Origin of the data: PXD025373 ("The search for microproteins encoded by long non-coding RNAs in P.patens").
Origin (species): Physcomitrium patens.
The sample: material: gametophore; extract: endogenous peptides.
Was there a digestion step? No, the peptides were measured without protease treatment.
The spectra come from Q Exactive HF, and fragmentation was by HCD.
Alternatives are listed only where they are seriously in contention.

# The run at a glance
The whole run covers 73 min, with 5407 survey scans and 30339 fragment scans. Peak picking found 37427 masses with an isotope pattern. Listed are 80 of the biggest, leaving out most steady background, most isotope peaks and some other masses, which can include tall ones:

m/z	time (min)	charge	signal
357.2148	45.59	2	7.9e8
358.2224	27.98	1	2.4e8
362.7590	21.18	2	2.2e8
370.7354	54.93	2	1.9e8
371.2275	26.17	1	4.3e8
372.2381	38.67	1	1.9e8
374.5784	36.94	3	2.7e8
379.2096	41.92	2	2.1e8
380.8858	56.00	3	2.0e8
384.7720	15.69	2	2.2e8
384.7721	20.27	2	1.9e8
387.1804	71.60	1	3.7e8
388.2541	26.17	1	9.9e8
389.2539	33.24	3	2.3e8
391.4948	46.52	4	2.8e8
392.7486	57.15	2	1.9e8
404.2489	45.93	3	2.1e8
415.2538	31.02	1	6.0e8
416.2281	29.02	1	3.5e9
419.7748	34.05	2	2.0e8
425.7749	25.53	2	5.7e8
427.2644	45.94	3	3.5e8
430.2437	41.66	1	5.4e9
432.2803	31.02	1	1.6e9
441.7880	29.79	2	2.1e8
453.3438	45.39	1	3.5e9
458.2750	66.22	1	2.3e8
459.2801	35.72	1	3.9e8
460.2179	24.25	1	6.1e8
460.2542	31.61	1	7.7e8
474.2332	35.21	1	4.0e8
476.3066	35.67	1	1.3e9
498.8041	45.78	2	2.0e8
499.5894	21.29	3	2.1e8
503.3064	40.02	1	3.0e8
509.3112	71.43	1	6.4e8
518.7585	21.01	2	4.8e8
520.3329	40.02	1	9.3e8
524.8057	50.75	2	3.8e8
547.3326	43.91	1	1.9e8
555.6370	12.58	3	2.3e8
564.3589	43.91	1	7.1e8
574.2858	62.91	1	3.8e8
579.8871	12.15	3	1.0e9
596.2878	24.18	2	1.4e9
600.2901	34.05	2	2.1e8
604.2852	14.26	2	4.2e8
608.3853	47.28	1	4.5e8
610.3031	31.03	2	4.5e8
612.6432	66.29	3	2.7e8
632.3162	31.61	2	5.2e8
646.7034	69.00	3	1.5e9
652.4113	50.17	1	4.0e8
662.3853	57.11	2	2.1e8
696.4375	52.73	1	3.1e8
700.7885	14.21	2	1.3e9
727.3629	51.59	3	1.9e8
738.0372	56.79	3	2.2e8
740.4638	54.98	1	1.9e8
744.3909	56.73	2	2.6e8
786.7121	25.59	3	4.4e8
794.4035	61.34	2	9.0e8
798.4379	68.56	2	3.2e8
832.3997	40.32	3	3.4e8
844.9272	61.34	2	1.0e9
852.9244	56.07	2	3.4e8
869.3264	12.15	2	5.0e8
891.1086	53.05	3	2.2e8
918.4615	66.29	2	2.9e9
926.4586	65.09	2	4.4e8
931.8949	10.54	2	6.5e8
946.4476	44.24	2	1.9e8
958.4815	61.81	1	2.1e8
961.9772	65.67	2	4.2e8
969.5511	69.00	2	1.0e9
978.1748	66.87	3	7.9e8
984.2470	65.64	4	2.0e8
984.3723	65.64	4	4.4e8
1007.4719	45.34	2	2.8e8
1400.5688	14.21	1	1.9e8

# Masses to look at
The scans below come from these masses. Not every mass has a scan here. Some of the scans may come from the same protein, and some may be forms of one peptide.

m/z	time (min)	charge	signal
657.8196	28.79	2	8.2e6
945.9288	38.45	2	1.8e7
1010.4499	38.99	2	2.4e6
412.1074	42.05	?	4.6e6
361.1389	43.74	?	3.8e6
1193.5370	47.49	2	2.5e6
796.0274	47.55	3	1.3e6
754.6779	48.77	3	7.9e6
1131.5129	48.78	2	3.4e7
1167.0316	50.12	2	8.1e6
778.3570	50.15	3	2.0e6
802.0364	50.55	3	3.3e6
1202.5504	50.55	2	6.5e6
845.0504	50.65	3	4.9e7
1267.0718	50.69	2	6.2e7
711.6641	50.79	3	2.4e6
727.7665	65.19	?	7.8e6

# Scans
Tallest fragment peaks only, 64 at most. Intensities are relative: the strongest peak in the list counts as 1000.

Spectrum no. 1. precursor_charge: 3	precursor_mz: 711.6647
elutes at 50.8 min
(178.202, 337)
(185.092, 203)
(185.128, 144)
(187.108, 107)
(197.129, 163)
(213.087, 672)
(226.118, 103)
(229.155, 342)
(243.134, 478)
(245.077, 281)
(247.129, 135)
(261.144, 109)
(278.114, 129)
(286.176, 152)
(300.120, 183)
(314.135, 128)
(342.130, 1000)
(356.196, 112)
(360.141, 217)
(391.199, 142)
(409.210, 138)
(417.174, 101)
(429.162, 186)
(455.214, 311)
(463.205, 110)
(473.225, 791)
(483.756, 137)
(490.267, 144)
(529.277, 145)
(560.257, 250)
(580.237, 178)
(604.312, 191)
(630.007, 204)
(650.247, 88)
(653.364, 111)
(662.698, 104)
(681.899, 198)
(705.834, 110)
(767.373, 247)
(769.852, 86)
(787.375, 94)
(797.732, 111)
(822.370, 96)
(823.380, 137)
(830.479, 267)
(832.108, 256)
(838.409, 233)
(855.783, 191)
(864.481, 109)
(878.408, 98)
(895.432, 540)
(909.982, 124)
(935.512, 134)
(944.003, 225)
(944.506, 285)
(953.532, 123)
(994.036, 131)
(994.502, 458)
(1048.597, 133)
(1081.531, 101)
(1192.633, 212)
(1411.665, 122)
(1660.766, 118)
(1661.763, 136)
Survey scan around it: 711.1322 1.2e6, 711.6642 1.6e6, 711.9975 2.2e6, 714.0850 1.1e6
Interpretation: FDKVNYAGVSTNNYSPDEL
Confidence: 0.99
Other contenders: none in contention
Fragment assignments:
(178.202, 337) (none)
(185.092, 203) (none)
(185.128, 144) (none)
(187.108, 107) (none)
(197.129, 163) (none)
(213.087, 672) (none)
(226.118, 103) (none)
(229.155, 342) (none)
(243.134, 478) (y2-H2O)
(245.077, 281) (none)
(247.129, 135) (none)
(261.144, 109) (y2)
(278.114, 129) (none)
(286.176, 152) (none)
(300.120, 183) (int. SPD)
(314.135, 128) (none)
(342.130, 1000) (int. PDE)
(356.196, 112) (none)
(360.141, 217) (none)
(391.199, 142) (b3)
(409.210, 138) (none)
(417.174, 101) (int. STNN)
(429.162, 186) (int. SPDE)
(455.214, 311) (y4-H2O)
(463.205, 110) (none)
(473.225, 791) (y4)
(483.756, 137) (none)
(490.267, 144) (b4)
(529.277, 145) (none)
(560.257, 250) (y5)
(580.237, 178) (none)
(604.312, 191) (b5)
(630.007, 204) (none)
(650.247, 88) (none)
(653.364, 111) (none)
(662.698, 104) (none)
(681.899, 198) (none)
(705.834, 110) (b13++)
(767.373, 247) (b6)
(769.852, 86) (none)
(787.375, 94) (b14++)
(797.732, 111) (none)
(822.370, 96) (b15-NH3++)
(823.380, 137) (none)
(830.479, 267) (none)
(832.108, 256) (none)
(838.409, 233) (b7)
(855.783, 191) (none)
(864.481, 109) (none)
(878.408, 98) (b8-NH3)
(895.432, 540) (b8)
(909.982, 124) (none)
(935.512, 134) (none)
(944.003, 225) (none)
(944.506, 285) (none)
(953.532, 123) (none)
(994.036, 131) (none)
(994.502, 458) (b9)
(1048.597, 133) (none)
(1081.531, 101) (b10)
(1192.633, 212) (none)
(1411.665, 122) (none)
(1660.766, 118) (b15)
(1661.763, 136) (b15 isotope)

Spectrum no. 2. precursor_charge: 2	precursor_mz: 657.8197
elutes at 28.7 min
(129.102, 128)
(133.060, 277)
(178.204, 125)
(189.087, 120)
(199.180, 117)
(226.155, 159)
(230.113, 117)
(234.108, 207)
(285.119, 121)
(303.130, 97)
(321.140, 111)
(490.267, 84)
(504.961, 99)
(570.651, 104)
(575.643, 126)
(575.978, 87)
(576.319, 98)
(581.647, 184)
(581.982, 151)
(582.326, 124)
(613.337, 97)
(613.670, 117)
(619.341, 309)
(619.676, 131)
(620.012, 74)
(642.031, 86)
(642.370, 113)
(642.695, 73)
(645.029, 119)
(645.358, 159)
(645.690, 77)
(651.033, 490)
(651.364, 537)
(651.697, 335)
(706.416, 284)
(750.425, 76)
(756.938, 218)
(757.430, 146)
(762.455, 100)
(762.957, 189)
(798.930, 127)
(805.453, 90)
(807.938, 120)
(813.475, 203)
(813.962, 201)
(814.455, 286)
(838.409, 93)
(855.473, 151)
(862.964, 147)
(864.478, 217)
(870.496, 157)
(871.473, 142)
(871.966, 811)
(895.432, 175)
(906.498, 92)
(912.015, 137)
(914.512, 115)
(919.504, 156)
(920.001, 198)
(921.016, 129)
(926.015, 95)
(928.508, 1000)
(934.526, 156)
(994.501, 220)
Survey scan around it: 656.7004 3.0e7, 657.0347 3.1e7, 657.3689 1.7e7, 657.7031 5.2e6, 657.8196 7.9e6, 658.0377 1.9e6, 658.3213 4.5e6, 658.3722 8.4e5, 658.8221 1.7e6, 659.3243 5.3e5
Compared with scan 1, the neutral mass is about 818.35 Da lighter. Shared peaks include that scan's b4, b7, b8 and b9.
Interpretation: FDKVNYAGVSTN
Confidence: 0.90
Other contenders: none in contention
Fragment assignments:
(129.102, 128) (none)
(133.060, 277) (y1)
(178.204, 125) (none)
(189.087, 120) (none)
(199.180, 117) (none)
(226.155, 159) (none)
(230.113, 117) (none)
(234.108, 207) (y2)
(285.119, 121) (none)
(303.130, 97) (y3-H2O)
(321.140, 111) (y3)
(490.267, 84) (b4)
(504.961, 99) (none)
(570.651, 104) (none)
(575.643, 126) (none)
(575.978, 87) (none)
(576.319, 98) (none)
(581.647, 184) (none)
(581.982, 151) (none)
(582.326, 124) (none)
(613.337, 97) (none)
(613.670, 117) (none)
(619.341, 309) (none)
(619.676, 131) (none)
(620.012, 74) (none)
(642.031, 86) (none)
(642.370, 113) (none)
(642.695, 73) (none)
(645.029, 119) (none)
(645.358, 159) (none)
(645.690, 77) (none)
(651.033, 490) (none)
(651.364, 537) (none)
(651.697, 335) (none)
(706.416, 284) (none)
(750.425, 76) (none)
(756.938, 218) (none)
(757.430, 146) (none)
(762.455, 100) (none)
(762.957, 189) (none)
(798.930, 127) (none)
(805.453, 90) (none)
(807.938, 120) (none)
(813.475, 203) (none)
(813.962, 201) (none)
(814.455, 286) (none)
(838.409, 93) (b7)
(855.473, 151) (none)
(862.964, 147) (none)
(864.478, 217) (none)
(870.496, 157) (none)
(871.473, 142) (none)
(871.966, 811) (none)
(895.432, 175) (b8)
(906.498, 92) (none)
(912.015, 137) (none)
(914.512, 115) (none)
(919.504, 156) (none)
(920.001, 198) (none)
(921.016, 129) (none)
(926.015, 95) (none)
(928.508, 1000) (none)
(934.526, 156) (none)
(994.501, 220) (b9)

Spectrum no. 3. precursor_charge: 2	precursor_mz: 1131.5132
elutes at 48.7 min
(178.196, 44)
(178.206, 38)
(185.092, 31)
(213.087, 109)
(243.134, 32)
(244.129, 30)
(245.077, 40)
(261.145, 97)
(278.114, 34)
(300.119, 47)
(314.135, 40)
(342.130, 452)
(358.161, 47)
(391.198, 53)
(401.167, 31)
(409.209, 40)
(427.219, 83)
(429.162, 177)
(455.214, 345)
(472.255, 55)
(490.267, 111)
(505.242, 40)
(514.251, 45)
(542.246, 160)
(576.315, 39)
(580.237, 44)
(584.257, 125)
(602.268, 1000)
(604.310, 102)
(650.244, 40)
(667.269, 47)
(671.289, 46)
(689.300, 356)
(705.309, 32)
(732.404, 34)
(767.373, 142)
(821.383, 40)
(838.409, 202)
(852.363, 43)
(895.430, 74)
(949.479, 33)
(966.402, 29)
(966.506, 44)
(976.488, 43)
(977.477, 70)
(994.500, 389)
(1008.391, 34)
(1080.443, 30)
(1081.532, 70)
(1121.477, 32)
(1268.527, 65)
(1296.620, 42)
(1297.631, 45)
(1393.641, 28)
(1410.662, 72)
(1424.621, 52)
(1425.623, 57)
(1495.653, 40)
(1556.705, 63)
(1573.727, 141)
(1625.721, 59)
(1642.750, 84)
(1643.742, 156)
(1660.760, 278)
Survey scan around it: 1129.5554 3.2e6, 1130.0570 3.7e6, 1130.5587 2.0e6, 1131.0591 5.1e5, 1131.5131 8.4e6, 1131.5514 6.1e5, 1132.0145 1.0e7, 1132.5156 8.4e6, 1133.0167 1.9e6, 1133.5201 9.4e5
Against scan 1, the neutral mass is about 129.04 Da heavier. Shared peaks include scan 1's b4, b5, b6, b7, b8, b9, b10 and b15. Moved by the same mass: scan 1's y4 to 602.268 (y5 here), y5 to 689.300 (y6 here).
Interpretation: FDKVNYAGVSTNNYSPDELE
Confidence: 0.99
Other contenders: none in contention
Fragment assignments:
(178.196, 44) (none)
(178.206, 38) (none)
(185.092, 31) (int. SP)
(213.087, 109) (int. PD)
(243.134, 32) (y2-H2O)
(244.129, 30) (int. DK)
(245.077, 40) (int. DE)
(261.145, 97) (y2)
(278.114, 34) (int. NY)
(300.119, 47) (int. SPD)
(314.135, 40) (none)
(342.130, 452) (int. PDE)
(358.161, 47) (int. DEL)
(391.198, 53) (b3)
(401.167, 31) (none)
(409.209, 40) (none)
(427.219, 83) (none)
(429.162, 177) (int. SPDE)
(455.214, 345) (int. PDEL)
(472.255, 55) (b4-H2O)
(490.267, 111) (b4)
(505.242, 40) (none)
(514.251, 45) (none)
(542.246, 160) (none)
(576.315, 39) (a5)
(580.237, 44) (none)
(584.257, 125) (y5-H2O)
(602.268, 1000) (y5)
(604.310, 102) (b5)
(650.244, 40) (none)
(667.269, 47) (none)
(671.289, 46) (y6-H2O)
(689.300, 356) (y6)
(705.309, 32) (none)
(732.404, 34) (none)
(767.373, 142) (b6)
(821.383, 40) (b7-NH3)
(838.409, 202) (b7)
(852.363, 43) (y7)
(895.430, 74) (b8)
(949.479, 33) (none)
(966.402, 29) (y8)
(966.506, 44) (a9)
(976.488, 43) (b9-H2O)
(977.477, 70) (b9-NH3)
(994.500, 389) (b9)
(1008.391, 34) (none)
(1080.443, 30) (y9)
(1081.532, 70) (b10)
(1121.477, 32) (none)
(1268.527, 65) (y11)
(1296.620, 42) (b12)
(1297.631, 45) (b12 isotope)
(1393.641, 28) (b13-NH3)
(1410.662, 72) (b13)
(1424.621, 52) (y13)
(1425.623, 57) (y13 isotope)
(1495.653, 40) (y14)
(1556.705, 63) (b14-NH3)
(1573.727, 141) (b14)
(1625.721, 59) (none)
(1642.750, 84) (b15-H2O)
(1643.742, 156) (b15-NH3)
(1660.760, 278) (b15)

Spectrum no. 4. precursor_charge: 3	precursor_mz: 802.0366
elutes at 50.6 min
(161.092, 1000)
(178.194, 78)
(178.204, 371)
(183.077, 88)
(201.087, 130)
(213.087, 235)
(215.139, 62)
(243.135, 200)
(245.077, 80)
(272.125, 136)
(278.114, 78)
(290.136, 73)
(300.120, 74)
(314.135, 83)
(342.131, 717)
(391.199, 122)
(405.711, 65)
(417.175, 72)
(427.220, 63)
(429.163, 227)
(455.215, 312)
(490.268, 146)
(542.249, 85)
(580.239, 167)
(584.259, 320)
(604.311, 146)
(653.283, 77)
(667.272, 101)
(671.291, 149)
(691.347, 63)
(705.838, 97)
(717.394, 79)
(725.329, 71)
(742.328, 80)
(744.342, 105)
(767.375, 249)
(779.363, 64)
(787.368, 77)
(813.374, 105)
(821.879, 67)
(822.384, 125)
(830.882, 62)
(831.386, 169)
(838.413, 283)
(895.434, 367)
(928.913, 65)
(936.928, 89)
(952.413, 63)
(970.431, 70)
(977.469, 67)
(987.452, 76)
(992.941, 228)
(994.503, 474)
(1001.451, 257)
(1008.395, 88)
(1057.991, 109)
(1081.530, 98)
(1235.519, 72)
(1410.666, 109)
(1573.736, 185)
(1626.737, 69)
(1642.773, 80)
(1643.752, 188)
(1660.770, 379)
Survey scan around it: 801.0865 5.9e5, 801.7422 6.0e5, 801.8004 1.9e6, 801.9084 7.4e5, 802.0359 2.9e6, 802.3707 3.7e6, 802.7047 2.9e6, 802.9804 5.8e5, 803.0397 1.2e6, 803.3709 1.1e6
Compared with scan 3, the neutral mass is about 142.08 Da heavier. Shared peaks include scan 3's b6, b7, b8, b9, b10, b13, b14 and b15. Moved by the same mass: scan 3's y5 to 744.342 (y7 here).
Interpretation: FDKVNYAGVSTNNYSPDELEAA
Confidence: 0.99
Other contenders: none in contention
Fragment assignments:
(161.092, 1000) (y2)
(178.194, 78) (none)
(178.204, 371) (none)
(183.077, 88) (int. EA-H2O)
(201.087, 130) (int. EA)
(213.087, 235) (int. PD)
(215.139, 62) (int. EL-CO)
(243.135, 200) (int. EL)
(245.077, 80) (int. DE)
(272.125, 136) (y3-H2O)
(278.114, 78) (int. NY)
(290.136, 73) (y3)
(300.120, 74) (int. SPD)
(314.135, 83) (none)
(342.131, 717) (int. PDE)
(391.199, 122) (b3)
(405.711, 65) (none)
(417.175, 72) (int. STNN)
(427.220, 63) (none)
(429.163, 227) (int. SPDE)
(455.215, 312) (int. PDEL)
(490.268, 146) (b4)
(542.249, 85) (none)
(580.239, 167) (none)
(584.259, 320) (int. PDELE)
(604.311, 146) (b5)
(653.283, 77) (none)
(667.272, 101) (none)
(671.291, 149) (none)
(691.347, 63) (none)
(705.838, 97) (b13++)
(717.394, 79) (none)
(725.329, 71) (none)
(742.328, 80) (none)
(744.342, 105) (y7)
(767.375, 249) (b6)
(779.363, 64) (none)
(787.368, 77) (b14++)
(813.374, 105) (none)
(821.879, 67) (b15-H2O++)
(822.384, 125) (b15-H2O++ isotope)
(830.882, 62) (b15++)
(831.386, 169) (none)
(838.413, 283) (b7)
(895.434, 367) (b8)
(928.913, 65) (none)
(936.928, 89) (b17++)
(952.413, 63) (none)
(970.431, 70) (none)
(977.469, 67) (b9-NH3)
(987.452, 76) (none)
(992.941, 228) (b18-NH3++)
(994.503, 474) (b9)
(1001.451, 257) (b18++)
(1008.395, 88) (none)
(1057.991, 109) (b19++)
(1081.530, 98) (b10)
(1235.519, 72) (none)
(1410.666, 109) (b13)
(1573.736, 185) (b14)
(1626.737, 69) (none)
(1642.773, 80) (none)
(1643.752, 188) (b15-NH3)
(1660.770, 379) (b15)

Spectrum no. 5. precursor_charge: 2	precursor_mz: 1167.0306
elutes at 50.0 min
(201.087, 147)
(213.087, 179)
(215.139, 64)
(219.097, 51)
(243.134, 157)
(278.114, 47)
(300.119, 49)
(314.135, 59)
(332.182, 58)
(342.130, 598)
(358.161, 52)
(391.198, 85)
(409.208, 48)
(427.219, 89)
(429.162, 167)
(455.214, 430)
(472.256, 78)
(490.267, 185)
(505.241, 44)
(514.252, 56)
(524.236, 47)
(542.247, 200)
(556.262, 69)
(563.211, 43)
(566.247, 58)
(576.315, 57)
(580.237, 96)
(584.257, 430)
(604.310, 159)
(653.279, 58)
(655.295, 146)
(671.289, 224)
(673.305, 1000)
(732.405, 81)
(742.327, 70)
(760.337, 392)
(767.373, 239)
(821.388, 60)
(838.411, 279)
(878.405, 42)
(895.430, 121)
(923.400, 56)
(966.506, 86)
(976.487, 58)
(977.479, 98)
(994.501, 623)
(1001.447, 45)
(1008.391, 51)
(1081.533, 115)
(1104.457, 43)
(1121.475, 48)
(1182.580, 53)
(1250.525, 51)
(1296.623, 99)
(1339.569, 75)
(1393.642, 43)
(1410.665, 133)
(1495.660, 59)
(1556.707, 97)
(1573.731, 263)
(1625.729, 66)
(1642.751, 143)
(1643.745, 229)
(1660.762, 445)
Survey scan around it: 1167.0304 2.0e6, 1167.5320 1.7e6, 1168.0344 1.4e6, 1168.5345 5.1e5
Compared with scan 3, this peptide measures about 71.03 Da heavier. Shared peaks include scan 3's b7, b8, b9, b10, b12, b13, b14 and b15. Moved by the same mass: that scan's y2 to 332.182 (y3 here), y5 to 673.305 (y6 here), y6 to 760.337 (y7 here), y7 to 923.400 (y8 here), y11 to 1339.569 (y12 here).
Interpretation: FDKVNYAGVSTNNYSPDELEA
Confidence: 0.99
Other contenders: none in contention
Fragment assignments:
(201.087, 147) (y2-H2O)
(213.087, 179) (int. PD)
(215.139, 64) (int. EL-CO)
(219.097, 51) (y2)
(243.134, 157) (int. EL)
(278.114, 47) (int. NY)
(300.119, 49) (int. SPD)
(314.135, 59) (none)
(332.182, 58) (y3)
(342.130, 598) (int. PDE)
(358.161, 52) (int. DEL)
(391.198, 85) (b3)
(409.208, 48) (none)
(427.219, 89) (none)
(429.162, 167) (int. SPDE)
(455.214, 430) (int. PDEL)
(472.256, 78) (b4-H2O)
(490.267, 185) (b4)
(505.241, 44) (none)
(514.252, 56) (none)
(524.236, 47) (none)
(542.247, 200) (none)
(556.262, 69) (none)
(563.211, 43) (none)
(566.247, 58) (none)
(576.315, 57) (a5)
(580.237, 96) (none)
(584.257, 430) (int. PDELE)
(604.310, 159) (b5)
(653.279, 58) (none)
(655.295, 146) (y6-H2O)
(671.289, 224) (none)
(673.305, 1000) (y6)
(732.405, 81) (none)
(742.327, 70) (y7-H2O)
(760.337, 392) (y7)
(767.373, 239) (b6)
(821.388, 60) (b7-NH3)
(838.411, 279) (b7)
(878.405, 42) (b8-NH3)
(895.430, 121) (b8)
(923.400, 56) (y8)
(966.506, 86) (a9)
(976.487, 58) (b9-H2O)
(977.479, 98) (b9-NH3)
(994.501, 623) (b9)
(1001.447, 45) (b18++)
(1008.391, 51) (none)
(1081.533, 115) (b10)
(1104.457, 43) (none)
(1121.475, 48) (none)
(1182.580, 53) (b11)
(1250.525, 51) (none)
(1296.623, 99) (b12)
(1339.569, 75) (y12)
(1393.642, 43) (b13-NH3)
(1410.665, 133) (b13)
(1495.660, 59) (y14)
(1556.707, 97) (b14-NH3)
(1573.731, 263) (b14)
(1625.729, 66) (none)
(1642.751, 143) (b15-H2O)
(1643.745, 229) (b15-NH3)
(1660.762, 445) (b15)

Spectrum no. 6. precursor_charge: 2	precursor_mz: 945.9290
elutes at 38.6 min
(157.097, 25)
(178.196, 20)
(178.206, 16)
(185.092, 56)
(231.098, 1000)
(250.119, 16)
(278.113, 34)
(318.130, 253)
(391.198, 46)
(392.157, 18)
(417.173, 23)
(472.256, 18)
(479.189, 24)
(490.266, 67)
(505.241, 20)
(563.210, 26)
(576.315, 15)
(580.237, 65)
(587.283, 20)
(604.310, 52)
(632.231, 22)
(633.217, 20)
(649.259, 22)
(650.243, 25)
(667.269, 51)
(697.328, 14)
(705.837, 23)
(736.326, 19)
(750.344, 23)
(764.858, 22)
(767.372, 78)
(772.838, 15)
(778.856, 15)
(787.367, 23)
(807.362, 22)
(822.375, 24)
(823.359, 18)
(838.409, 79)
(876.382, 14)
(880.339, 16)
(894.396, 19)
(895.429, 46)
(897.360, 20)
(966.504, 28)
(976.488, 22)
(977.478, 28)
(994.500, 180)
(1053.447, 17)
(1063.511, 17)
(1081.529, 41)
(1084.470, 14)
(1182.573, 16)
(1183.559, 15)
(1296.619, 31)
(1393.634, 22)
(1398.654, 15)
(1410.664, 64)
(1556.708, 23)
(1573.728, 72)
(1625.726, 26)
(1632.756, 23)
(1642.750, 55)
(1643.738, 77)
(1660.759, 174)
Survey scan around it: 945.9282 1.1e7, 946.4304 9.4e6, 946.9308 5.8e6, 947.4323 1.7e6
Relative to scan 1, the neutral mass is about 242.13 Da lighter. The peaks in common include that scan's b6, b7, b8, b9, b10, b13++, b14++ and b15. Shifted by that mass: that scan's y4 to 231.098 (y2 here), y5 to 318.130 (y3 here).
Interpretation: FDKVNYAGVSTNNYSPD
Confidence: 0.99
Other contenders: none in contention
Fragment assignments:
(157.097, 25) (int. GV)
(178.196, 20) (none)
(178.206, 16) (none)
(185.092, 56) (int. SP)
(231.098, 1000) (y2)
(250.119, 16) (int. NY-CO)
(278.113, 34) (int. NY)
(318.130, 253) (y3)
(391.198, 46) (b3)
(392.157, 18) (int. NNY)
(417.173, 23) (int. STNN)
(472.256, 18) (b4-H2O)
(479.189, 24) (int. NNYS)
(490.266, 67) (b4)
(505.241, 20) (none)
(563.210, 26) (none)
(576.315, 15) (a5)
(580.237, 65) (none)
(587.283, 20) (b5-NH3)
(604.310, 52) (b5)
(632.231, 22) (none)
(633.217, 20) (none)
(649.259, 22) (none)
(650.243, 25) (none)
(667.269, 51) (none)
(697.328, 14) (b13-NH3++)
(705.837, 23) (b13++)
(736.326, 19) (none)
(750.344, 23) (b6-NH3)
(764.858, 22) (none)
(767.372, 78) (b6)
(772.838, 15) (none)
(778.856, 15) (b14-NH3++)
(787.367, 23) (b14++)
(807.362, 22) (none)
(822.375, 24) (b15-NH3++)
(823.359, 18) (none)
(838.409, 79) (b7)
(876.382, 14) (none)
(880.339, 16) (y8-NH3)
(894.396, 19) (none)
(895.429, 46) (b8)
(897.360, 20) (y8)
(966.504, 28) (a9)
(976.488, 22) (b9-H2O)
(977.478, 28) (b9-NH3)
(994.500, 180) (b9)
(1053.447, 17) (y10)
(1063.511, 17) (b10-H2O)
(1081.529, 41) (b10)
(1084.470, 14) (none)
(1182.573, 16) (b11)
(1183.559, 15) (none)
(1296.619, 31) (b12)
(1393.634, 22) (b13-NH3)
(1398.654, 15) (none)
(1410.664, 64) (b13)
(1556.708, 23) (b14-NH3)
(1573.728, 72) (b14)
(1625.726, 26) (none)
(1632.756, 23) (a15)
(1642.750, 55) (b15-H2O)
(1643.738, 77) (b15-NH3)
(1660.759, 174) (b15)

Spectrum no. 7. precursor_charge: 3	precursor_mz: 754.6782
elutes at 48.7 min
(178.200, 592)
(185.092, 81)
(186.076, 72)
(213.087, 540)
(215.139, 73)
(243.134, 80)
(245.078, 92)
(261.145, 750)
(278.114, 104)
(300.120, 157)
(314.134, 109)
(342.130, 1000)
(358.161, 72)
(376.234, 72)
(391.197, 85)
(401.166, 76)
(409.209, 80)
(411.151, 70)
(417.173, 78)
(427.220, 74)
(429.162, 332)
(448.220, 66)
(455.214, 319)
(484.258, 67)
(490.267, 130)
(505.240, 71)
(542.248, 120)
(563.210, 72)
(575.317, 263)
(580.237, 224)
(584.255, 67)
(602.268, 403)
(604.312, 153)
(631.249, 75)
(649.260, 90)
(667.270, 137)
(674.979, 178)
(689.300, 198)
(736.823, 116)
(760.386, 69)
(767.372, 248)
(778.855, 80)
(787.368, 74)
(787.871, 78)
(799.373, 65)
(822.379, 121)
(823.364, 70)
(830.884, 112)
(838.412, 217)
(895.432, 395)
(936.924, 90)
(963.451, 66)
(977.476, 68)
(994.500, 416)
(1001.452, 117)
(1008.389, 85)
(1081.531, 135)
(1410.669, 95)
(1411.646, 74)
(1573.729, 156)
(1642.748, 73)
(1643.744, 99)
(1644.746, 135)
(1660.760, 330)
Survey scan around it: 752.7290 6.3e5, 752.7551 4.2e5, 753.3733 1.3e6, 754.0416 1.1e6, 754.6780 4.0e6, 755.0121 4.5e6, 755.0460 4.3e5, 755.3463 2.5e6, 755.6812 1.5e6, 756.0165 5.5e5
Same neutral mass as scan 3, in a different charge state and at about the same time. Recurring here: scan 3's b9, b10, b13, b14, b15, y2, y5 and y6.
Interpretation: FDKVNYAGVSTNNYSPDELE
Confidence: 0.99
Other contenders: none in contention
Fragment assignments:
(178.200, 592) (none)
(185.092, 81) (int. SP)
(186.076, 72) (none)
(213.087, 540) (int. PD)
(215.139, 73) (none)
(243.134, 80) (y2-H2O)
(245.078, 92) (int. DE)
(261.145, 750) (y2)
(278.114, 104) (int. NY)
(300.120, 157) (int. SPD)
(314.134, 109) (none)
(342.130, 1000) (int. PDE)
(358.161, 72) (int. DEL)
(376.234, 72) (none)
(391.197, 85) (b3)
(401.166, 76) (none)
(409.209, 80) (none)
(411.151, 70) (none)
(417.173, 78) (int. STNN)
(427.220, 74) (none)
(429.162, 332) (int. SPDE)
(448.220, 66) (b8++)
(455.214, 319) (int. PDEL)
(484.258, 67) (none)
(490.267, 130) (b4)
(505.240, 71) (none)
(542.248, 120) (none)
(563.210, 72) (none)
(575.317, 263) (none)
(580.237, 224) (none)
(584.255, 67) (y5-H2O)
(602.268, 403) (y5)
(604.312, 153) (b5)
(631.249, 75) (none)
(649.260, 90) (none)
(667.270, 137) (none)
(674.979, 178) (none)
(689.300, 198) (y6)
(736.823, 116) (none)
(760.386, 69) (none)
(767.372, 248) (b6)
(778.855, 80) (b14-NH3++)
(787.368, 74) (b14++)
(787.871, 78) (b14++ isotope)
(799.373, 65) (none)
(822.379, 121) (b15-NH3++)
(823.364, 70) (none)
(830.884, 112) (b15++)
(838.412, 217) (b7)
(895.432, 395) (b8)
(936.924, 90) (b17++)
(963.451, 66) (none)
(977.476, 68) (b9-NH3)
(994.500, 416) (b9)
(1001.452, 117) (b18++)
(1008.389, 85) (none)
(1081.531, 135) (b10)
(1410.669, 95) (b13)
(1411.646, 74) (none)
(1573.729, 156) (b14)
(1642.748, 73) (b15-H2O)
(1643.744, 99) (b15-NH3)
(1644.746, 135) (b15-NH3 isotope)
(1660.760, 330) (b15)

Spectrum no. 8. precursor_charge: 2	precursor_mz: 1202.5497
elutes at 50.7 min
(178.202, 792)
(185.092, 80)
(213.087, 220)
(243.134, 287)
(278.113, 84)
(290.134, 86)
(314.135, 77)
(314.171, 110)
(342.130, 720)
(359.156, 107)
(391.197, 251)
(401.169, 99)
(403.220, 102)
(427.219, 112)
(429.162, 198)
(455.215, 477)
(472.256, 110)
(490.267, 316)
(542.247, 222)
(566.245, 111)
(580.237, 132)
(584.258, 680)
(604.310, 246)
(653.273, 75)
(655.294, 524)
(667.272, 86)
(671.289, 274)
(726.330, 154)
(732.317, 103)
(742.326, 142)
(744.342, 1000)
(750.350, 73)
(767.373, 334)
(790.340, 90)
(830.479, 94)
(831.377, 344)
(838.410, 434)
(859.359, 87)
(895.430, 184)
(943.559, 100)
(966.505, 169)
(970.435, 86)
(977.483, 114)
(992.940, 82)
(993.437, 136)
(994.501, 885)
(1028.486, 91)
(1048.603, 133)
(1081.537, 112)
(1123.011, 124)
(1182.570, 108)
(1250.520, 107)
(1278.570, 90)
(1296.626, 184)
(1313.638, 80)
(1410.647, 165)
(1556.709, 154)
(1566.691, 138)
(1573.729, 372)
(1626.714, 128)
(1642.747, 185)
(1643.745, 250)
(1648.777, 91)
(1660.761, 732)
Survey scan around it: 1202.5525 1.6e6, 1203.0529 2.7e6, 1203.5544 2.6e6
Same neutral mass as scan 4, in a different charge state and at about the same time. The peaks in common include scan 4's b7, b8, b9, b10, b14, b15, y3 and y7.
Interpretation: FDKVNYAGVSTNNYSPDELEAA
Confidence: 0.99
Other contenders: none in contention
Fragment assignments:
(178.202, 792) (none)
(185.092, 80) (int. SP)
(213.087, 220) (int. PD)
(243.134, 287) (int. EL)
(278.113, 84) (int. NY)
(290.134, 86) (y3)
(314.135, 77) (none)
(314.171, 110) (int. LEA)
(342.130, 720) (int. PDE)
(359.156, 107) (none)
(391.197, 251) (b3)
(401.169, 99) (none)
(403.220, 102) (y4)
(427.219, 112) (none)
(429.162, 198) (int. SPDE)
(455.215, 477) (int. PDEL)
(472.256, 110) (b4-H2O)
(490.267, 316) (b4)
(542.247, 222) (none)
(566.245, 111) (none)
(580.237, 132) (none)
(584.258, 680) (int. PDELE)
(604.310, 246) (b5)
(653.273, 75) (none)
(655.294, 524) (int. PDELEA)
(667.272, 86) (none)
(671.289, 274) (none)
(726.330, 154) (y7-H2O)
(732.317, 103) (none)
(742.326, 142) (none)
(744.342, 1000) (y7)
(750.350, 73) (b6-NH3)
(767.373, 334) (b6)
(790.340, 90) (none)
(830.479, 94) (none)
(831.377, 344) (y8)
(838.410, 434) (b7)
(859.359, 87) (none)
(895.430, 184) (b8)
(943.559, 100) (none)
(966.505, 169) (a9)
(970.435, 86) (none)
(977.483, 114) (b9-NH3)
(992.940, 82) (b18-NH3++)
(993.437, 136) (b18-NH3++ isotope)
(994.501, 885) (b9)
(1028.486, 91) (none)
(1048.603, 133) (none)
(1081.537, 112) (b10)
(1123.011, 124) (none)
(1182.570, 108) (b11)
(1250.520, 107) (none)
(1278.570, 90) (none)
(1296.626, 184) (b12)
(1313.638, 80) (none)
(1410.647, 165) (none)
(1556.709, 154) (b14-NH3)
(1566.691, 138) (y15)
(1573.729, 372) (b14)
(1626.714, 128) (none)
(1642.747, 185) (b15-H2O)
(1643.745, 250) (b15-NH3)
(1648.777, 91) (none)
(1660.761, 732) (b15)

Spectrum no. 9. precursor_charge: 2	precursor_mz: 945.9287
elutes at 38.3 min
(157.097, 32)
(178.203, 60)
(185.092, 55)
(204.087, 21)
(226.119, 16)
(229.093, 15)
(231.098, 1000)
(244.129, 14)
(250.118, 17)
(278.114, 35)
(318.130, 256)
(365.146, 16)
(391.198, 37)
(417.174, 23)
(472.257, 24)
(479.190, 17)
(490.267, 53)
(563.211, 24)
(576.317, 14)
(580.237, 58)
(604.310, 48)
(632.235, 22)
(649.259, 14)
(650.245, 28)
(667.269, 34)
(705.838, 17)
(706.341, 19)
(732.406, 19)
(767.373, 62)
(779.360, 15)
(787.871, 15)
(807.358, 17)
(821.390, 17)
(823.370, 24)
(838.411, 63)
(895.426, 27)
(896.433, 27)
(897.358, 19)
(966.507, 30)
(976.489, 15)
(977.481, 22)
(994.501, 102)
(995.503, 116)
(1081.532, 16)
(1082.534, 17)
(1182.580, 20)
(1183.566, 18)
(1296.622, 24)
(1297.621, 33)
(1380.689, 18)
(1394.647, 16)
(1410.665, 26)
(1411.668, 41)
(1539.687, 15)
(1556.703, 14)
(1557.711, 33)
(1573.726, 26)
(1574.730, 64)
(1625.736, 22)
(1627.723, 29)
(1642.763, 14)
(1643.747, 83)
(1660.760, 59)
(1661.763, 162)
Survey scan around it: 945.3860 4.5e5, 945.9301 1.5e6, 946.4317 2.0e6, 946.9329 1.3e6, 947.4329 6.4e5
The same precursor as scan 6 and at about the same time. The peaks in common include scan 6's b12, b13, b13++, b14, b15, y2, y3 and y8.
Interpretation: FDKVNYAGVSTNNYSPD
Confidence: 0.99
Other contenders: none in contention
Fragment assignments:
(157.097, 32) (int. GV)
(178.203, 60) (none)
(185.092, 55) (int. SP)
(204.087, 21) (none)
(226.119, 16) (none)
(229.093, 15) (int. NN)
(231.098, 1000) (y2)
(244.129, 14) (int. DK)
(250.118, 17) (int. NY-CO)
(278.114, 35) (int. NY)
(318.130, 256) (y3)
(365.146, 16) (int. NYS)
(391.198, 37) (b3)
(417.174, 23) (int. STNN)
(472.257, 24) (b4-H2O)
(479.190, 17) (int. NNYS)
(490.267, 53) (b4)
(563.211, 24) (none)
(576.317, 14) (a5)
(580.237, 58) (none)
(604.310, 48) (b5)
(632.235, 22) (none)
(649.259, 14) (none)
(650.245, 28) (none)
(667.269, 34) (none)
(705.838, 17) (b13++)
(706.341, 19) (b13++ isotope)
(732.406, 19) (none)
(767.373, 62) (b6)
(779.360, 15) (none)
(787.871, 15) (none)
(807.358, 17) (none)
(821.390, 17) (b7-NH3)
(823.370, 24) (none)
(838.411, 63) (b7)
(895.426, 27) (b8)
(896.433, 27) (b8 isotope)
(897.358, 19) (y8)
(966.507, 30) (a9)
(976.489, 15) (b9-H2O)
(977.481, 22) (b9-NH3)
(994.501, 102) (b9)
(995.503, 116) (b9 isotope)
(1081.532, 16) (b10)
(1082.534, 17) (b10 isotope)
(1182.580, 20) (b11)
(1183.566, 18) (none)
(1296.622, 24) (b12)
(1297.621, 33) (b12 isotope)
(1380.689, 18) (none)
(1394.647, 16) (none)
(1410.665, 26) (b13)
(1411.668, 41) (b13 isotope)
(1539.687, 15) (none)
(1556.703, 14) (b14-NH3)
(1557.711, 33) (none)
(1573.726, 26) (b14)
(1574.730, 64) (none)
(1625.736, 22) (none)
(1627.723, 29) (none)
(1642.763, 14) (b15-H2O)
(1643.747, 83) (b15-NH3)
(1660.760, 59) (b15)
(1661.763, 162) (none)

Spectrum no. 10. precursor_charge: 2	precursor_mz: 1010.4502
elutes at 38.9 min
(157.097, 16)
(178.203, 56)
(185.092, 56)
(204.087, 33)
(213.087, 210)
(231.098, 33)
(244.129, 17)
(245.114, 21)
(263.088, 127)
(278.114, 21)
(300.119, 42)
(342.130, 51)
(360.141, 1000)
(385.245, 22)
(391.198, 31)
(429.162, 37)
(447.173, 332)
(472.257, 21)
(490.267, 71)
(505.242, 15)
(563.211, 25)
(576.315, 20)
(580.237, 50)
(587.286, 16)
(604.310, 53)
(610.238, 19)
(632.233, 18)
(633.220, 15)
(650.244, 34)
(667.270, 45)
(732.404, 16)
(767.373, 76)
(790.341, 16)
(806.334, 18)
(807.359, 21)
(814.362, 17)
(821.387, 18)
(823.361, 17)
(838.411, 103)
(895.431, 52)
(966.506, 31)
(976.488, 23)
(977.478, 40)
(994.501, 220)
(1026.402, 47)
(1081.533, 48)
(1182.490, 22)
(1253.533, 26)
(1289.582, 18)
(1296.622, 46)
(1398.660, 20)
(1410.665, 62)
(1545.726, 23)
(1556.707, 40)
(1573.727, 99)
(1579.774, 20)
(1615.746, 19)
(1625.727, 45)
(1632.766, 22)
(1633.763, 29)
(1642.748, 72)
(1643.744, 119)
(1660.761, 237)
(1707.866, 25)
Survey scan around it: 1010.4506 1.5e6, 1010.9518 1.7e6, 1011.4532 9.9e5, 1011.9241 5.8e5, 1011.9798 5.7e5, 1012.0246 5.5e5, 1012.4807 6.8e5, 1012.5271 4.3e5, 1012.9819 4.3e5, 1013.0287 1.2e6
Relative to scan 1, this peptide measures about 113.09 Da lighter. The peaks in common include that scan's b4, b5, b6, b7, b8, b9, b10 and b15. Shifted by that mass: scan 1's y4 to 360.141 (y3 here), y5 to 447.173 (y4 here).
Interpretation: FDKVNYAGVSTNNYSPDE
Confidence: 0.99
Other contenders: none in contention
Fragment assignments:
(157.097, 16) (int. GV)
(178.203, 56) (none)
(185.092, 56) (int. SP)
(204.087, 33) (none)
(213.087, 210) (int. PD)
(231.098, 33) (none)
(244.129, 17) (int. DK)
(245.114, 21) (none)
(263.088, 127) (y2)
(278.114, 21) (int. NY)
(300.119, 42) (int. SPD)
(342.130, 51) (y3-H2O)
(360.141, 1000) (y3)
(385.245, 22) (none)
(391.198, 31) (b3)
(429.162, 37) (y4-H2O)
(447.173, 332) (y4)
(472.257, 21) (b4-H2O)
(490.267, 71) (b4)
(505.242, 15) (none)
(563.211, 25) (none)
(576.315, 20) (a5)
(580.237, 50) (none)
(587.286, 16) (b5-NH3)
(604.310, 53) (b5)
(610.238, 19) (y5)
(632.233, 18) (none)
(633.220, 15) (none)
(650.244, 34) (none)
(667.270, 45) (none)
(732.404, 16) (none)
(767.373, 76) (b6)
(790.341, 16) (none)
(806.334, 18) (none)
(807.359, 21) (none)
(814.362, 17) (none)
(821.387, 18) (b7-NH3)
(823.361, 17) (none)
(838.411, 103) (b7)
(895.431, 52) (b8)
(966.506, 31) (a9)
(976.488, 23) (b9-H2O)
(977.478, 40) (b9-NH3)
(994.501, 220) (b9)
(1026.402, 47) (y9)
(1081.533, 48) (b10)
(1182.490, 22) (y11)
(1253.533, 26) (y12)
(1289.582, 18) (none)
(1296.622, 46) (b12)
(1398.660, 20) (none)
(1410.665, 62) (b13)
(1545.726, 23) (a14)
(1556.707, 40) (b14-NH3)
(1573.727, 99) (b14)
(1579.774, 20) (none)
(1615.746, 19) (none)
(1625.727, 45) (none)
(1632.766, 22) (a15)
(1633.763, 29) (a15 isotope)
(1642.748, 72) (b15-H2O)
(1643.744, 119) (b15-NH3)
(1660.761, 237) (b15)
(1707.866, 25) (none)

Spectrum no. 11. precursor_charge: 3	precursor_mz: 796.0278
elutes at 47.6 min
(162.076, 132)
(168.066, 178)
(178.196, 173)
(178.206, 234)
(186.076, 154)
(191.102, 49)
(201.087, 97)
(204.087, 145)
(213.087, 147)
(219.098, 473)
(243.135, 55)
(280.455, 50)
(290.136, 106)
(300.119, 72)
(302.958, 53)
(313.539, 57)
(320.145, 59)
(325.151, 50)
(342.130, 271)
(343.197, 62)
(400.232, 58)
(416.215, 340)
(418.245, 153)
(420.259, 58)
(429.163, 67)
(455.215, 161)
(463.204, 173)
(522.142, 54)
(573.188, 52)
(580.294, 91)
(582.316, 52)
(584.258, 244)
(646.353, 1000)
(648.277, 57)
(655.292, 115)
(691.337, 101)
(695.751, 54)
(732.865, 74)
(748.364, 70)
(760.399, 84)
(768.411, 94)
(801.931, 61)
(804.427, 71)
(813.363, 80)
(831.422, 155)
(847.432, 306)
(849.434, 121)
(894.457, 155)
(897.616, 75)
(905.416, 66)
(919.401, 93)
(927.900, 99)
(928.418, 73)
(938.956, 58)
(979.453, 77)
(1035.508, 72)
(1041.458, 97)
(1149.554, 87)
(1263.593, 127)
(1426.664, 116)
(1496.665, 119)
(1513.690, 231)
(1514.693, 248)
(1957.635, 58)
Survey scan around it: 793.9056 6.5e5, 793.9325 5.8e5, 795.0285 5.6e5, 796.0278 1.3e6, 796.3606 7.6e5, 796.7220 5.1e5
Interpretation: DKVNYAGVSTNNYSPDELEAAE
Confidence: 0.99
Other contenders: none in contention
Fragment assignments:
(162.076, 132) (none)
(168.066, 178) (none)
(178.196, 173) (none)
(178.206, 234) (none)
(186.076, 154) (none)
(191.102, 49) (none)
(201.087, 97) (y2-H2O)
(204.087, 145) (none)
(213.087, 147) (none)
(219.098, 473) (y2)
(243.135, 55) (none)
(280.455, 50) (none)
(290.136, 106) (y3)
(300.119, 72) (int. SPD)
(302.958, 53) (none)
(313.539, 57) (none)
(320.145, 59) (none)
(325.151, 50) (none)
(342.130, 271) (int. PDE)
(343.197, 62) (b3)
(400.232, 58) (none)
(416.215, 340) (none)
(418.245, 153) (none)
(420.259, 58) (none)
(429.163, 67) (int. SPDE)
(455.215, 161) (int. PDEL)
(463.204, 173) (none)
(522.142, 54) (none)
(573.188, 52) (none)
(580.294, 91) (none)
(582.316, 52) (none)
(584.258, 244) (int. PDELE)
(646.353, 1000) (none)
(648.277, 57) (none)
(655.292, 115) (int. PDELEA)
(691.337, 101) (b6)
(695.751, 54) (none)
(732.865, 74) (none)
(748.364, 70) (b7)
(760.399, 84) (none)
(768.411, 94) (none)
(801.931, 61) (none)
(804.427, 71) (none)
(813.363, 80) (none)
(831.422, 155) (none)
(847.432, 306) (b8)
(849.434, 121) (none)
(894.457, 155) (none)
(897.616, 75) (none)
(905.416, 66) (none)
(919.401, 93) (b17-NH3++)
(927.900, 99) (b17++)
(928.418, 73) (none)
(938.956, 58) (none)
(979.453, 77) (none)
(1035.508, 72) (b10)
(1041.458, 97) (none)
(1149.554, 87) (b11)
(1263.593, 127) (b12)
(1426.664, 116) (b13)
(1496.665, 119) (b14-NH3)
(1513.690, 231) (b14)
(1514.693, 248) (b14 isotope)
(1957.635, 58) (none)

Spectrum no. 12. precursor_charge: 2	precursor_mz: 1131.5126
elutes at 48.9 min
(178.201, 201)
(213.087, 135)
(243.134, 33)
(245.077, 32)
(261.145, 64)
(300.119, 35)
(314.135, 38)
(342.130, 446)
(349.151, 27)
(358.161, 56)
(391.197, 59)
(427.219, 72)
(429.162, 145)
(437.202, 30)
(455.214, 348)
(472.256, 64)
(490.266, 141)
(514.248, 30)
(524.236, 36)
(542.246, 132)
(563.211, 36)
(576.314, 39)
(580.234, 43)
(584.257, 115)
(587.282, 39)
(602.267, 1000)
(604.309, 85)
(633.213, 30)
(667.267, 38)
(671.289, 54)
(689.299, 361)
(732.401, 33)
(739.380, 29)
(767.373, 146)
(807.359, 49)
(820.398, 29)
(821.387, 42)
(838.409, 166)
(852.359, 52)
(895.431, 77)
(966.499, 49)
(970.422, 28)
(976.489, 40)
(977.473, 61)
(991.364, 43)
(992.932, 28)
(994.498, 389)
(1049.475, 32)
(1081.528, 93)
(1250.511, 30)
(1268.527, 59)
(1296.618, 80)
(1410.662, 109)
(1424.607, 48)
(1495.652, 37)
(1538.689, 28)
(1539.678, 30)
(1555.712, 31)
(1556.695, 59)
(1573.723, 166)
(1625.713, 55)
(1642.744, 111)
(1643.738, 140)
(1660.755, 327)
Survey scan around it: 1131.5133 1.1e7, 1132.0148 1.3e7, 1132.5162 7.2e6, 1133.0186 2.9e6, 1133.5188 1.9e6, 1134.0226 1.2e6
The same precursor as scan 3 and at about the same time. The peaks in common include that scan's b15, y2, y5, y6, y7, y11, y13 and y14.
Interpretation: FDKVNYAGVSTNNYSPDELE
Confidence: 0.99
Other contenders: none in contention
Fragment assignments:
(178.201, 201) (none)
(213.087, 135) (int. PD)
(243.134, 33) (y2-H2O)
(245.077, 32) (int. DE)
(261.145, 64) (y2)
(300.119, 35) (int. SPD)
(314.135, 38) (none)
(342.130, 446) (int. PDE)
(349.151, 27) (int. NYA)
(358.161, 56) (int. DEL)
(391.197, 59) (b3)
(427.219, 72) (none)
(429.162, 145) (int. SPDE)
(437.202, 30) (none)
(455.214, 348) (int. PDEL)
(472.256, 64) (b4-H2O)
(490.266, 141) (b4)
(514.248, 30) (none)
(524.236, 36) (none)
(542.246, 132) (none)
(563.211, 36) (none)
(576.314, 39) (a5)
(580.234, 43) (none)
(584.257, 115) (y5-H2O)
(587.282, 39) (b5-NH3)
(602.267, 1000) (y5)
(604.309, 85) (b5)
(633.213, 30) (none)
(667.267, 38) (none)
(671.289, 54) (y6-H2O)
(689.299, 361) (y6)
(732.401, 33) (none)
(739.380, 29) (a6)
(767.373, 146) (b6)
(807.359, 49) (none)
(820.398, 29) (b7-H2O)
(821.387, 42) (b7-NH3)
(838.409, 166) (b7)
(852.359, 52) (y7)
(895.431, 77) (b8)
(966.499, 49) (a9)
(970.422, 28) (none)
(976.489, 40) (b9-H2O)
(977.473, 61) (b9-NH3)
(991.364, 43) (none)
(992.932, 28) (b18-NH3++)
(994.498, 389) (b9)
(1049.475, 32) (b19-NH3++)
(1081.528, 93) (b10)
(1250.511, 30) (y11-H2O)
(1268.527, 59) (y11)
(1296.618, 80) (b12)
(1410.662, 109) (b13)
(1424.607, 48) (y13)
(1495.652, 37) (y14)
(1538.689, 28) (none)
(1539.678, 30) (none)
(1555.712, 31) (b14-H2O)
(1556.695, 59) (b14-NH3)
(1573.723, 166) (b14)
(1625.713, 55) (none)
(1642.744, 111) (b15-H2O)
(1643.738, 140) (b15-NH3)
(1660.755, 327) (b15)

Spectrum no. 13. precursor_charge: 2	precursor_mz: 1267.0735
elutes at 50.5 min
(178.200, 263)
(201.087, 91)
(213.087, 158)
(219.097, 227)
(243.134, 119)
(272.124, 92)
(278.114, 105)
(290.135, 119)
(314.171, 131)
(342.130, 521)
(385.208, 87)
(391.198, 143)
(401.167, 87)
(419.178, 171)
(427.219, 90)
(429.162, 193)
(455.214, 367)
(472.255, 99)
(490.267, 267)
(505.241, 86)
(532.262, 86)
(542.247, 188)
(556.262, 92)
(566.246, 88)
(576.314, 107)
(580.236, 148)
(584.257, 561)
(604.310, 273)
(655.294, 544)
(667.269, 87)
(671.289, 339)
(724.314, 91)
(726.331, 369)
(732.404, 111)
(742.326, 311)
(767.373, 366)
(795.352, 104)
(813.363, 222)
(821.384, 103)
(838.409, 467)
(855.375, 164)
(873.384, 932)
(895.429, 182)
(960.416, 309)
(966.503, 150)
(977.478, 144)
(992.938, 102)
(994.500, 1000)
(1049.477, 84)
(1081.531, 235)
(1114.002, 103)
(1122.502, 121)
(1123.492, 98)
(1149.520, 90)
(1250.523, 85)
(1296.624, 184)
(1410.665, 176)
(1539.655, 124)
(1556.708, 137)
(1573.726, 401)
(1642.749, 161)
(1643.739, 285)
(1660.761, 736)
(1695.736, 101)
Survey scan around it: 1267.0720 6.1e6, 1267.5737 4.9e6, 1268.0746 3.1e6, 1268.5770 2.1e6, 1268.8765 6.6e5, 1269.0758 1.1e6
Against scan 4, this peptide measures about 129.04 Da heavier. Shared peaks include scan 4's b6, b7, b8, b9, b10, b13, b14 and b15. Shifted by that mass, divided by the ion's charge: scan 4's b19++ to 1122.502 (b20++ here), y2 to 290.135 (y3 here), y3 to 419.178 (y4 here), y7 to 873.384 (y8 here).
Interpretation: FDKVNYAGVSTNNYSPDELEAAE
Confidence: 0.99
Other contenders: none in contention
Fragment assignments:
(178.200, 263) (none)
(201.087, 91) (y2-H2O)
(213.087, 158) (int. PD)
(219.097, 227) (y2)
(243.134, 119) (int. EL)
(272.124, 92) (y3-H2O)
(278.114, 105) (int. NY)
(290.135, 119) (y3)
(314.171, 131) (int. LEA)
(342.130, 521) (int. PDE)
(385.208, 87) (int. LEAA)
(391.198, 143) (b3)
(401.167, 87) (y4-H2O)
(419.178, 171) (y4)
(427.219, 90) (none)
(429.162, 193) (int. SPDE)
(455.214, 367) (int. PDEL)
(472.255, 99) (b4-H2O)
(490.267, 267) (b4)
(505.241, 86) (none)
(532.262, 86) (y5)
(542.247, 188) (none)
(556.262, 92) (none)
(566.246, 88) (none)
(576.314, 107) (a5)
(580.236, 148) (none)
(584.257, 561) (int. PDELE)
(604.310, 273) (b5)
(655.294, 544) (int. PDELEA)
(667.269, 87) (none)
(671.289, 339) (none)
(724.314, 91) (none)
(726.331, 369) (none)
(732.404, 111) (none)
(742.326, 311) (none)
(767.373, 366) (b6)
(795.352, 104) (none)
(813.363, 222) (none)
(821.384, 103) (b7-NH3)
(838.409, 467) (b7)
(855.375, 164) (y8-H2O)
(873.384, 932) (y8)
(895.429, 182) (b8)
(960.416, 309) (y9)
(966.503, 150) (a9)
(977.478, 144) (b9-NH3)
(992.938, 102) (b18-NH3++)
(994.500, 1000) (b9)
(1049.477, 84) (b19-NH3++)
(1081.531, 235) (b10)
(1114.002, 103) (b20-NH3++)
(1122.502, 121) (b20++)
(1123.492, 98) (none)
(1149.520, 90) (b21-NH3++)
(1250.523, 85) (none)
(1296.624, 184) (b12)
(1410.665, 176) (b13)
(1539.655, 124) (y14)
(1556.708, 137) (b14-NH3)
(1573.726, 401) (b14)
(1642.749, 161) (b15-H2O)
(1643.739, 285) (b15-NH3)
(1660.761, 736) (b15)
(1695.736, 101) (y16)

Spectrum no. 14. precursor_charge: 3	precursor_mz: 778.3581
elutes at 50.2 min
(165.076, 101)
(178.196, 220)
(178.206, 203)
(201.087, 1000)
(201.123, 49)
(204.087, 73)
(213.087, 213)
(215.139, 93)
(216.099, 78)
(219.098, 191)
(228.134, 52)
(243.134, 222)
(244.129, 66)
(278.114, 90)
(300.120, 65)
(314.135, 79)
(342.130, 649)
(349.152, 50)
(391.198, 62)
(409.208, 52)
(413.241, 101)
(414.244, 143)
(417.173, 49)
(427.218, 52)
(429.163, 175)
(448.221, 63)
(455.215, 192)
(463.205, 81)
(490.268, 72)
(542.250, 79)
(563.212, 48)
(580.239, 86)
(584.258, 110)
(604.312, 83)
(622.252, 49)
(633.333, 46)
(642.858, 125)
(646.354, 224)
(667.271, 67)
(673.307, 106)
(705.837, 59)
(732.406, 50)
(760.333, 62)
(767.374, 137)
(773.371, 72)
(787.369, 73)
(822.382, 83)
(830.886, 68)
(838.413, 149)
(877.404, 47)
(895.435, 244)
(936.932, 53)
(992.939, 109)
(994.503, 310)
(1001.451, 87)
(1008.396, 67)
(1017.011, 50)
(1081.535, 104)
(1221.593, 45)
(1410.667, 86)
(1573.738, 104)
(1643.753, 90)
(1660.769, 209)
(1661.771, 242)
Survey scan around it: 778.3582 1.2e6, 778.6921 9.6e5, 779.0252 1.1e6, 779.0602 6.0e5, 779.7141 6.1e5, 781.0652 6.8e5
The same neutral mass as scan 5, in a different charge state and at about the same time. Recurring here: that scan's b10, b13, b14, b15, b18++, y2, y6 and y7.
Interpretation: FDKVNYAGVSTNNYSPDELEA
Confidence: 0.99
Other contenders: none in contention
Fragment assignments:
(165.076, 101) (none)
(178.196, 220) (none)
(178.206, 203) (none)
(201.087, 1000) (y2-H2O)
(201.123, 49) (none)
(204.087, 73) (none)
(213.087, 213) (int. PD)
(215.139, 93) (int. EL-CO)
(216.099, 78) (int. TN)
(219.098, 191) (y2)
(228.134, 52) (int. AGV)
(243.134, 222) (int. EL)
(244.129, 66) (int. DK)
(278.114, 90) (int. NY)
(300.120, 65) (int. SPD)
(314.135, 79) (none)
(342.130, 649) (int. PDE)
(349.152, 50) (int. NYA)
(391.198, 62) (b3)
(409.208, 52) (none)
(413.241, 101) (none)
(414.244, 143) (none)
(417.173, 49) (int. STNN)
(427.218, 52) (none)
(429.163, 175) (int. SPDE)
(448.221, 63) (b8++)
(455.215, 192) (int. PDEL)
(463.205, 81) (none)
(490.268, 72) (b4)
(542.250, 79) (none)
(563.212, 48) (none)
(580.239, 86) (none)
(584.258, 110) (int. PDELE)
(604.312, 83) (b5)
(622.252, 49) (none)
(633.333, 46) (none)
(642.858, 125) (none)
(646.354, 224) (none)
(667.271, 67) (none)
(673.307, 106) (y6)
(705.837, 59) (b13++)
(732.406, 50) (none)
(760.333, 62) (y7)
(767.374, 137) (b6)
(773.371, 72) (none)
(787.369, 73) (b14++)
(822.382, 83) (none)
(830.886, 68) (b15++)
(838.413, 149) (b7)
(877.404, 47) (none)
(895.435, 244) (b8)
(936.932, 53) (b17++)
(992.939, 109) (b18-NH3++)
(994.503, 310) (b9)
(1001.451, 87) (b18++)
(1008.396, 67) (none)
(1017.011, 50) (none)
(1081.535, 104) (b10)
(1221.593, 45) (none)
(1410.667, 86) (b13)
(1573.738, 104) (b14)
(1643.753, 90) (b15-NH3)
(1660.769, 209) (b15)
(1661.771, 242) (b15 isotope)

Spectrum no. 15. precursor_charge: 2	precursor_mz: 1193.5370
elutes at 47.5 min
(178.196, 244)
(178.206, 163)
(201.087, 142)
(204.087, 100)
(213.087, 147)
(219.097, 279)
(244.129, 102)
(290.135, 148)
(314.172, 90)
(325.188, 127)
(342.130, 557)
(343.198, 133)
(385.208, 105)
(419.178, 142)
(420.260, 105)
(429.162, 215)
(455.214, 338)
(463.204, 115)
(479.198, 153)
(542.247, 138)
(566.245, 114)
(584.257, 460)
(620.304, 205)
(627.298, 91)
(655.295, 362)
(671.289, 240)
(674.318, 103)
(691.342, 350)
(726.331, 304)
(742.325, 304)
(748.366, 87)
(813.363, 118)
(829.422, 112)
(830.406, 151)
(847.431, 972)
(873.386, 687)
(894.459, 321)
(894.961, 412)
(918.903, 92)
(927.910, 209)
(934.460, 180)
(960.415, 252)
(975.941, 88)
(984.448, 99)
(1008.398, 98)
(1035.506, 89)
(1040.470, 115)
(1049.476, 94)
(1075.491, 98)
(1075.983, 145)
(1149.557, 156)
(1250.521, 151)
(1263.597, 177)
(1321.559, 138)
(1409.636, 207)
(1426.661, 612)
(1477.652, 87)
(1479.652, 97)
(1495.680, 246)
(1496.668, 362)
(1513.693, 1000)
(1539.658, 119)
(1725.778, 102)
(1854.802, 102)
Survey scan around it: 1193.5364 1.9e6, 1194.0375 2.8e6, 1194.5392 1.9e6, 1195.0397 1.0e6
The same neutral mass as scan 11, at another charge and at about the same time. The peaks in common include that scan's b10, b11, b12, b13, b14, b17++, y2 and y3.
Interpretation: DKVNYAGVSTNNYSPDELEAAE
Confidence: 0.99
Other contenders: none in contention
Fragment assignments:
(178.196, 244) (none)
(178.206, 163) (none)
(201.087, 142) (y2-H2O)
(204.087, 100) (none)
(213.087, 147) (int. PD)
(219.097, 279) (y2)
(244.129, 102) (b2)
(290.135, 148) (y3)
(314.172, 90) (int. LEA)
(325.188, 127) (b3-H2O)
(342.130, 557) (int. PDE)
(343.198, 133) (b3)
(385.208, 105) (int. LEAA)
(419.178, 142) (y4)
(420.260, 105) (none)
(429.162, 215) (int. SPDE)
(455.214, 338) (int. PDEL)
(463.204, 115) (none)
(479.198, 153) (none)
(542.247, 138) (none)
(566.245, 114) (none)
(584.257, 460) (int. PDELE)
(620.304, 205) (b5)
(627.298, 91) (none)
(655.295, 362) (int. PDELEA)
(671.289, 240) (none)
(674.318, 103) (b6-NH3)
(691.342, 350) (b6)
(726.331, 304) (none)
(742.325, 304) (none)
(748.366, 87) (b7)
(813.363, 118) (none)
(829.422, 112) (b8-H2O)
(830.406, 151) (b8-NH3)
(847.431, 972) (b8)
(873.386, 687) (y8)
(894.459, 321) (none)
(894.961, 412) (none)
(918.903, 92) (b17-H2O++)
(927.910, 209) (b17++)
(934.460, 180) (b9)
(960.415, 252) (y9)
(975.941, 88) (b18-NH3++)
(984.448, 99) (b18++)
(1008.398, 98) (none)
(1035.506, 89) (b10)
(1040.470, 115) (b19-NH3++)
(1049.476, 94) (none)
(1075.491, 98) (b20-H2O++)
(1075.983, 145) (b20-NH3++)
(1149.557, 156) (b11)
(1250.521, 151) (none)
(1263.597, 177) (b12)
(1321.559, 138) (none)
(1409.636, 207) (b13-NH3)
(1426.661, 612) (b13)
(1477.652, 87) (none)
(1479.652, 97) (none)
(1495.680, 246) (b14-H2O)
(1496.668, 362) (b14-NH3)
(1513.693, 1000) (b14)
(1539.658, 119) (y14)
(1725.778, 102) (b16)
(1854.802, 102) (b17)

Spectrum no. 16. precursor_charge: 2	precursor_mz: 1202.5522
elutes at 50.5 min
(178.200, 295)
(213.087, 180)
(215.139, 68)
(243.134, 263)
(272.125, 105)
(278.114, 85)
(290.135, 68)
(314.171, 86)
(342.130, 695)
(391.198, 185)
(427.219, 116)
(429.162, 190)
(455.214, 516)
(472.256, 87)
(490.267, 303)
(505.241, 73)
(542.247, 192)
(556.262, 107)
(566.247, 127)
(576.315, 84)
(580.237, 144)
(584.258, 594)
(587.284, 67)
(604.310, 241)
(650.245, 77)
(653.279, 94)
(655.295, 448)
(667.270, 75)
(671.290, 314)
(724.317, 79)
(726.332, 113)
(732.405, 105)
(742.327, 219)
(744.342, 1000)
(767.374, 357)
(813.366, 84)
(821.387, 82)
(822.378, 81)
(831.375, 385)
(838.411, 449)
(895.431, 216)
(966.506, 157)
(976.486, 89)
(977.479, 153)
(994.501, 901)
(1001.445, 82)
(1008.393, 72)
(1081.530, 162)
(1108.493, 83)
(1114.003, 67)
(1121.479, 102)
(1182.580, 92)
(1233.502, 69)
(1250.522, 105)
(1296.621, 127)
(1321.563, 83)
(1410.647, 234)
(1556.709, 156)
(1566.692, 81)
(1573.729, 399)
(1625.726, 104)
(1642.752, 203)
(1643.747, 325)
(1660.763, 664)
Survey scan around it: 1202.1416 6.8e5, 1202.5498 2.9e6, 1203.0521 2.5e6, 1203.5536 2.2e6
The same neutral mass as scan 4, in a different charge state and at about the same time. The peaks in common include that scan's b8, b9, b10, b14, b15, b18++, y3 and y7.
Interpretation: FDKVNYAGVSTNNYSPDELEAA
Confidence: 0.99
Other contenders: none in contention
Fragment assignments:
(178.200, 295) (none)
(213.087, 180) (int. PD)
(215.139, 68) (int. EL-CO)
(243.134, 263) (int. EL)
(272.125, 105) (y3-H2O)
(278.114, 85) (int. NY)
(290.135, 68) (y3)
(314.171, 86) (int. LEA)
(342.130, 695) (int. PDE)
(391.198, 185) (b3)
(427.219, 116) (none)
(429.162, 190) (int. SPDE)
(455.214, 516) (int. PDEL)
(472.256, 87) (b4-H2O)
(490.267, 303) (b4)
(505.241, 73) (none)
(542.247, 192) (none)
(556.262, 107) (none)
(566.247, 127) (none)
(576.315, 84) (a5)
(580.237, 144) (none)
(584.258, 594) (int. PDELE)
(587.284, 67) (b5-NH3)
(604.310, 241) (b5)
(650.245, 77) (none)
(653.279, 94) (none)
(655.295, 448) (int. PDELEA)
(667.270, 75) (none)
(671.290, 314) (none)
(724.317, 79) (none)
(726.332, 113) (y7-H2O)
(732.405, 105) (none)
(742.327, 219) (none)
(744.342, 1000) (y7)
(767.374, 357) (b6)
(813.366, 84) (y8-H2O)
(821.387, 82) (b7-NH3)
(822.378, 81) (b15-NH3++)
(831.375, 385) (y8)
(838.411, 449) (b7)
(895.431, 216) (b8)
(966.506, 157) (a9)
(976.486, 89) (b9-H2O)
(977.479, 153) (b9-NH3)
(994.501, 901) (b9)
(1001.445, 82) (b18++)
(1008.393, 72) (none)
(1081.530, 162) (b10)
(1108.493, 83) (none)
(1114.003, 67) (b20-NH3++)
(1121.479, 102) (none)
(1182.580, 92) (b11)
(1233.502, 69) (none)
(1250.522, 105) (none)
(1296.621, 127) (b12)
(1321.563, 83) (none)
(1410.647, 234) (none)
(1556.709, 156) (b14-NH3)
(1566.692, 81) (y15)
(1573.729, 399) (b14)
(1625.726, 104) (none)
(1642.752, 203) (b15-H2O)
(1643.747, 325) (b15-NH3)
(1660.763, 664) (b15)

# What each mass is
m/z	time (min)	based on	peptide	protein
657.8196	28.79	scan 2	FDKVNYAGVSTN	Uncharacterized protein (A0A2K1IKE2)
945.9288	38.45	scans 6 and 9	FDKVNYAGVSTNNYSPD	Uncharacterized protein (A0A2K1IKE2)
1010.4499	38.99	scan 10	FDKVNYAGVSTNNYSPDE	Uncharacterized protein (A0A2K1IKE2)
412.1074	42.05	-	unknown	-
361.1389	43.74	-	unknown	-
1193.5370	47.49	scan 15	DKVNYAGVSTNNYSPDELEAAE	Uncharacterized protein (A0A2K1IKE2)
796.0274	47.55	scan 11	DKVNYAGVSTNNYSPDELEAAE	Uncharacterized protein (A0A2K1IKE2)
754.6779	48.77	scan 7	FDKVNYAGVSTNNYSPDELE	Uncharacterized protein (A0A2K1IKE2)
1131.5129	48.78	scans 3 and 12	FDKVNYAGVSTNNYSPDELE	Uncharacterized protein (A0A2K1IKE2)
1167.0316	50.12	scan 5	FDKVNYAGVSTNNYSPDELEA	Uncharacterized protein (A0A2K1IKE2)
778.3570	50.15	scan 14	FDKVNYAGVSTNNYSPDELEA	Uncharacterized protein (A0A2K1IKE2)
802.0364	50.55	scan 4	FDKVNYAGVSTNNYSPDELEAA	Uncharacterized protein (A0A2K1IKE2)
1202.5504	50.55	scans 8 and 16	FDKVNYAGVSTNNYSPDELEAA	Uncharacterized protein (A0A2K1IKE2)
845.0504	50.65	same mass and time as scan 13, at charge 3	FDKVNYAGVSTNNYSPDELEAAE	Uncharacterized protein (A0A2K1IKE2)
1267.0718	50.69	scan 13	FDKVNYAGVSTNNYSPDELEAAE	Uncharacterized protein (A0A2K1IKE2)
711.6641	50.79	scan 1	FDKVNYAGVSTNNYSPDEL	Uncharacterized protein (A0A2K1IKE2)
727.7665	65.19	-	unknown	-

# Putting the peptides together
- Scans 1, 2, 3, 4, 5, 6, 7, 8, 9, 10, 11, 12, 13, 14, 15 and 16: 9 peptides of Uncharacterized protein (LOC112275967, A0A2K1IKE2). These scans cover residues 112-134 of its 134 residues.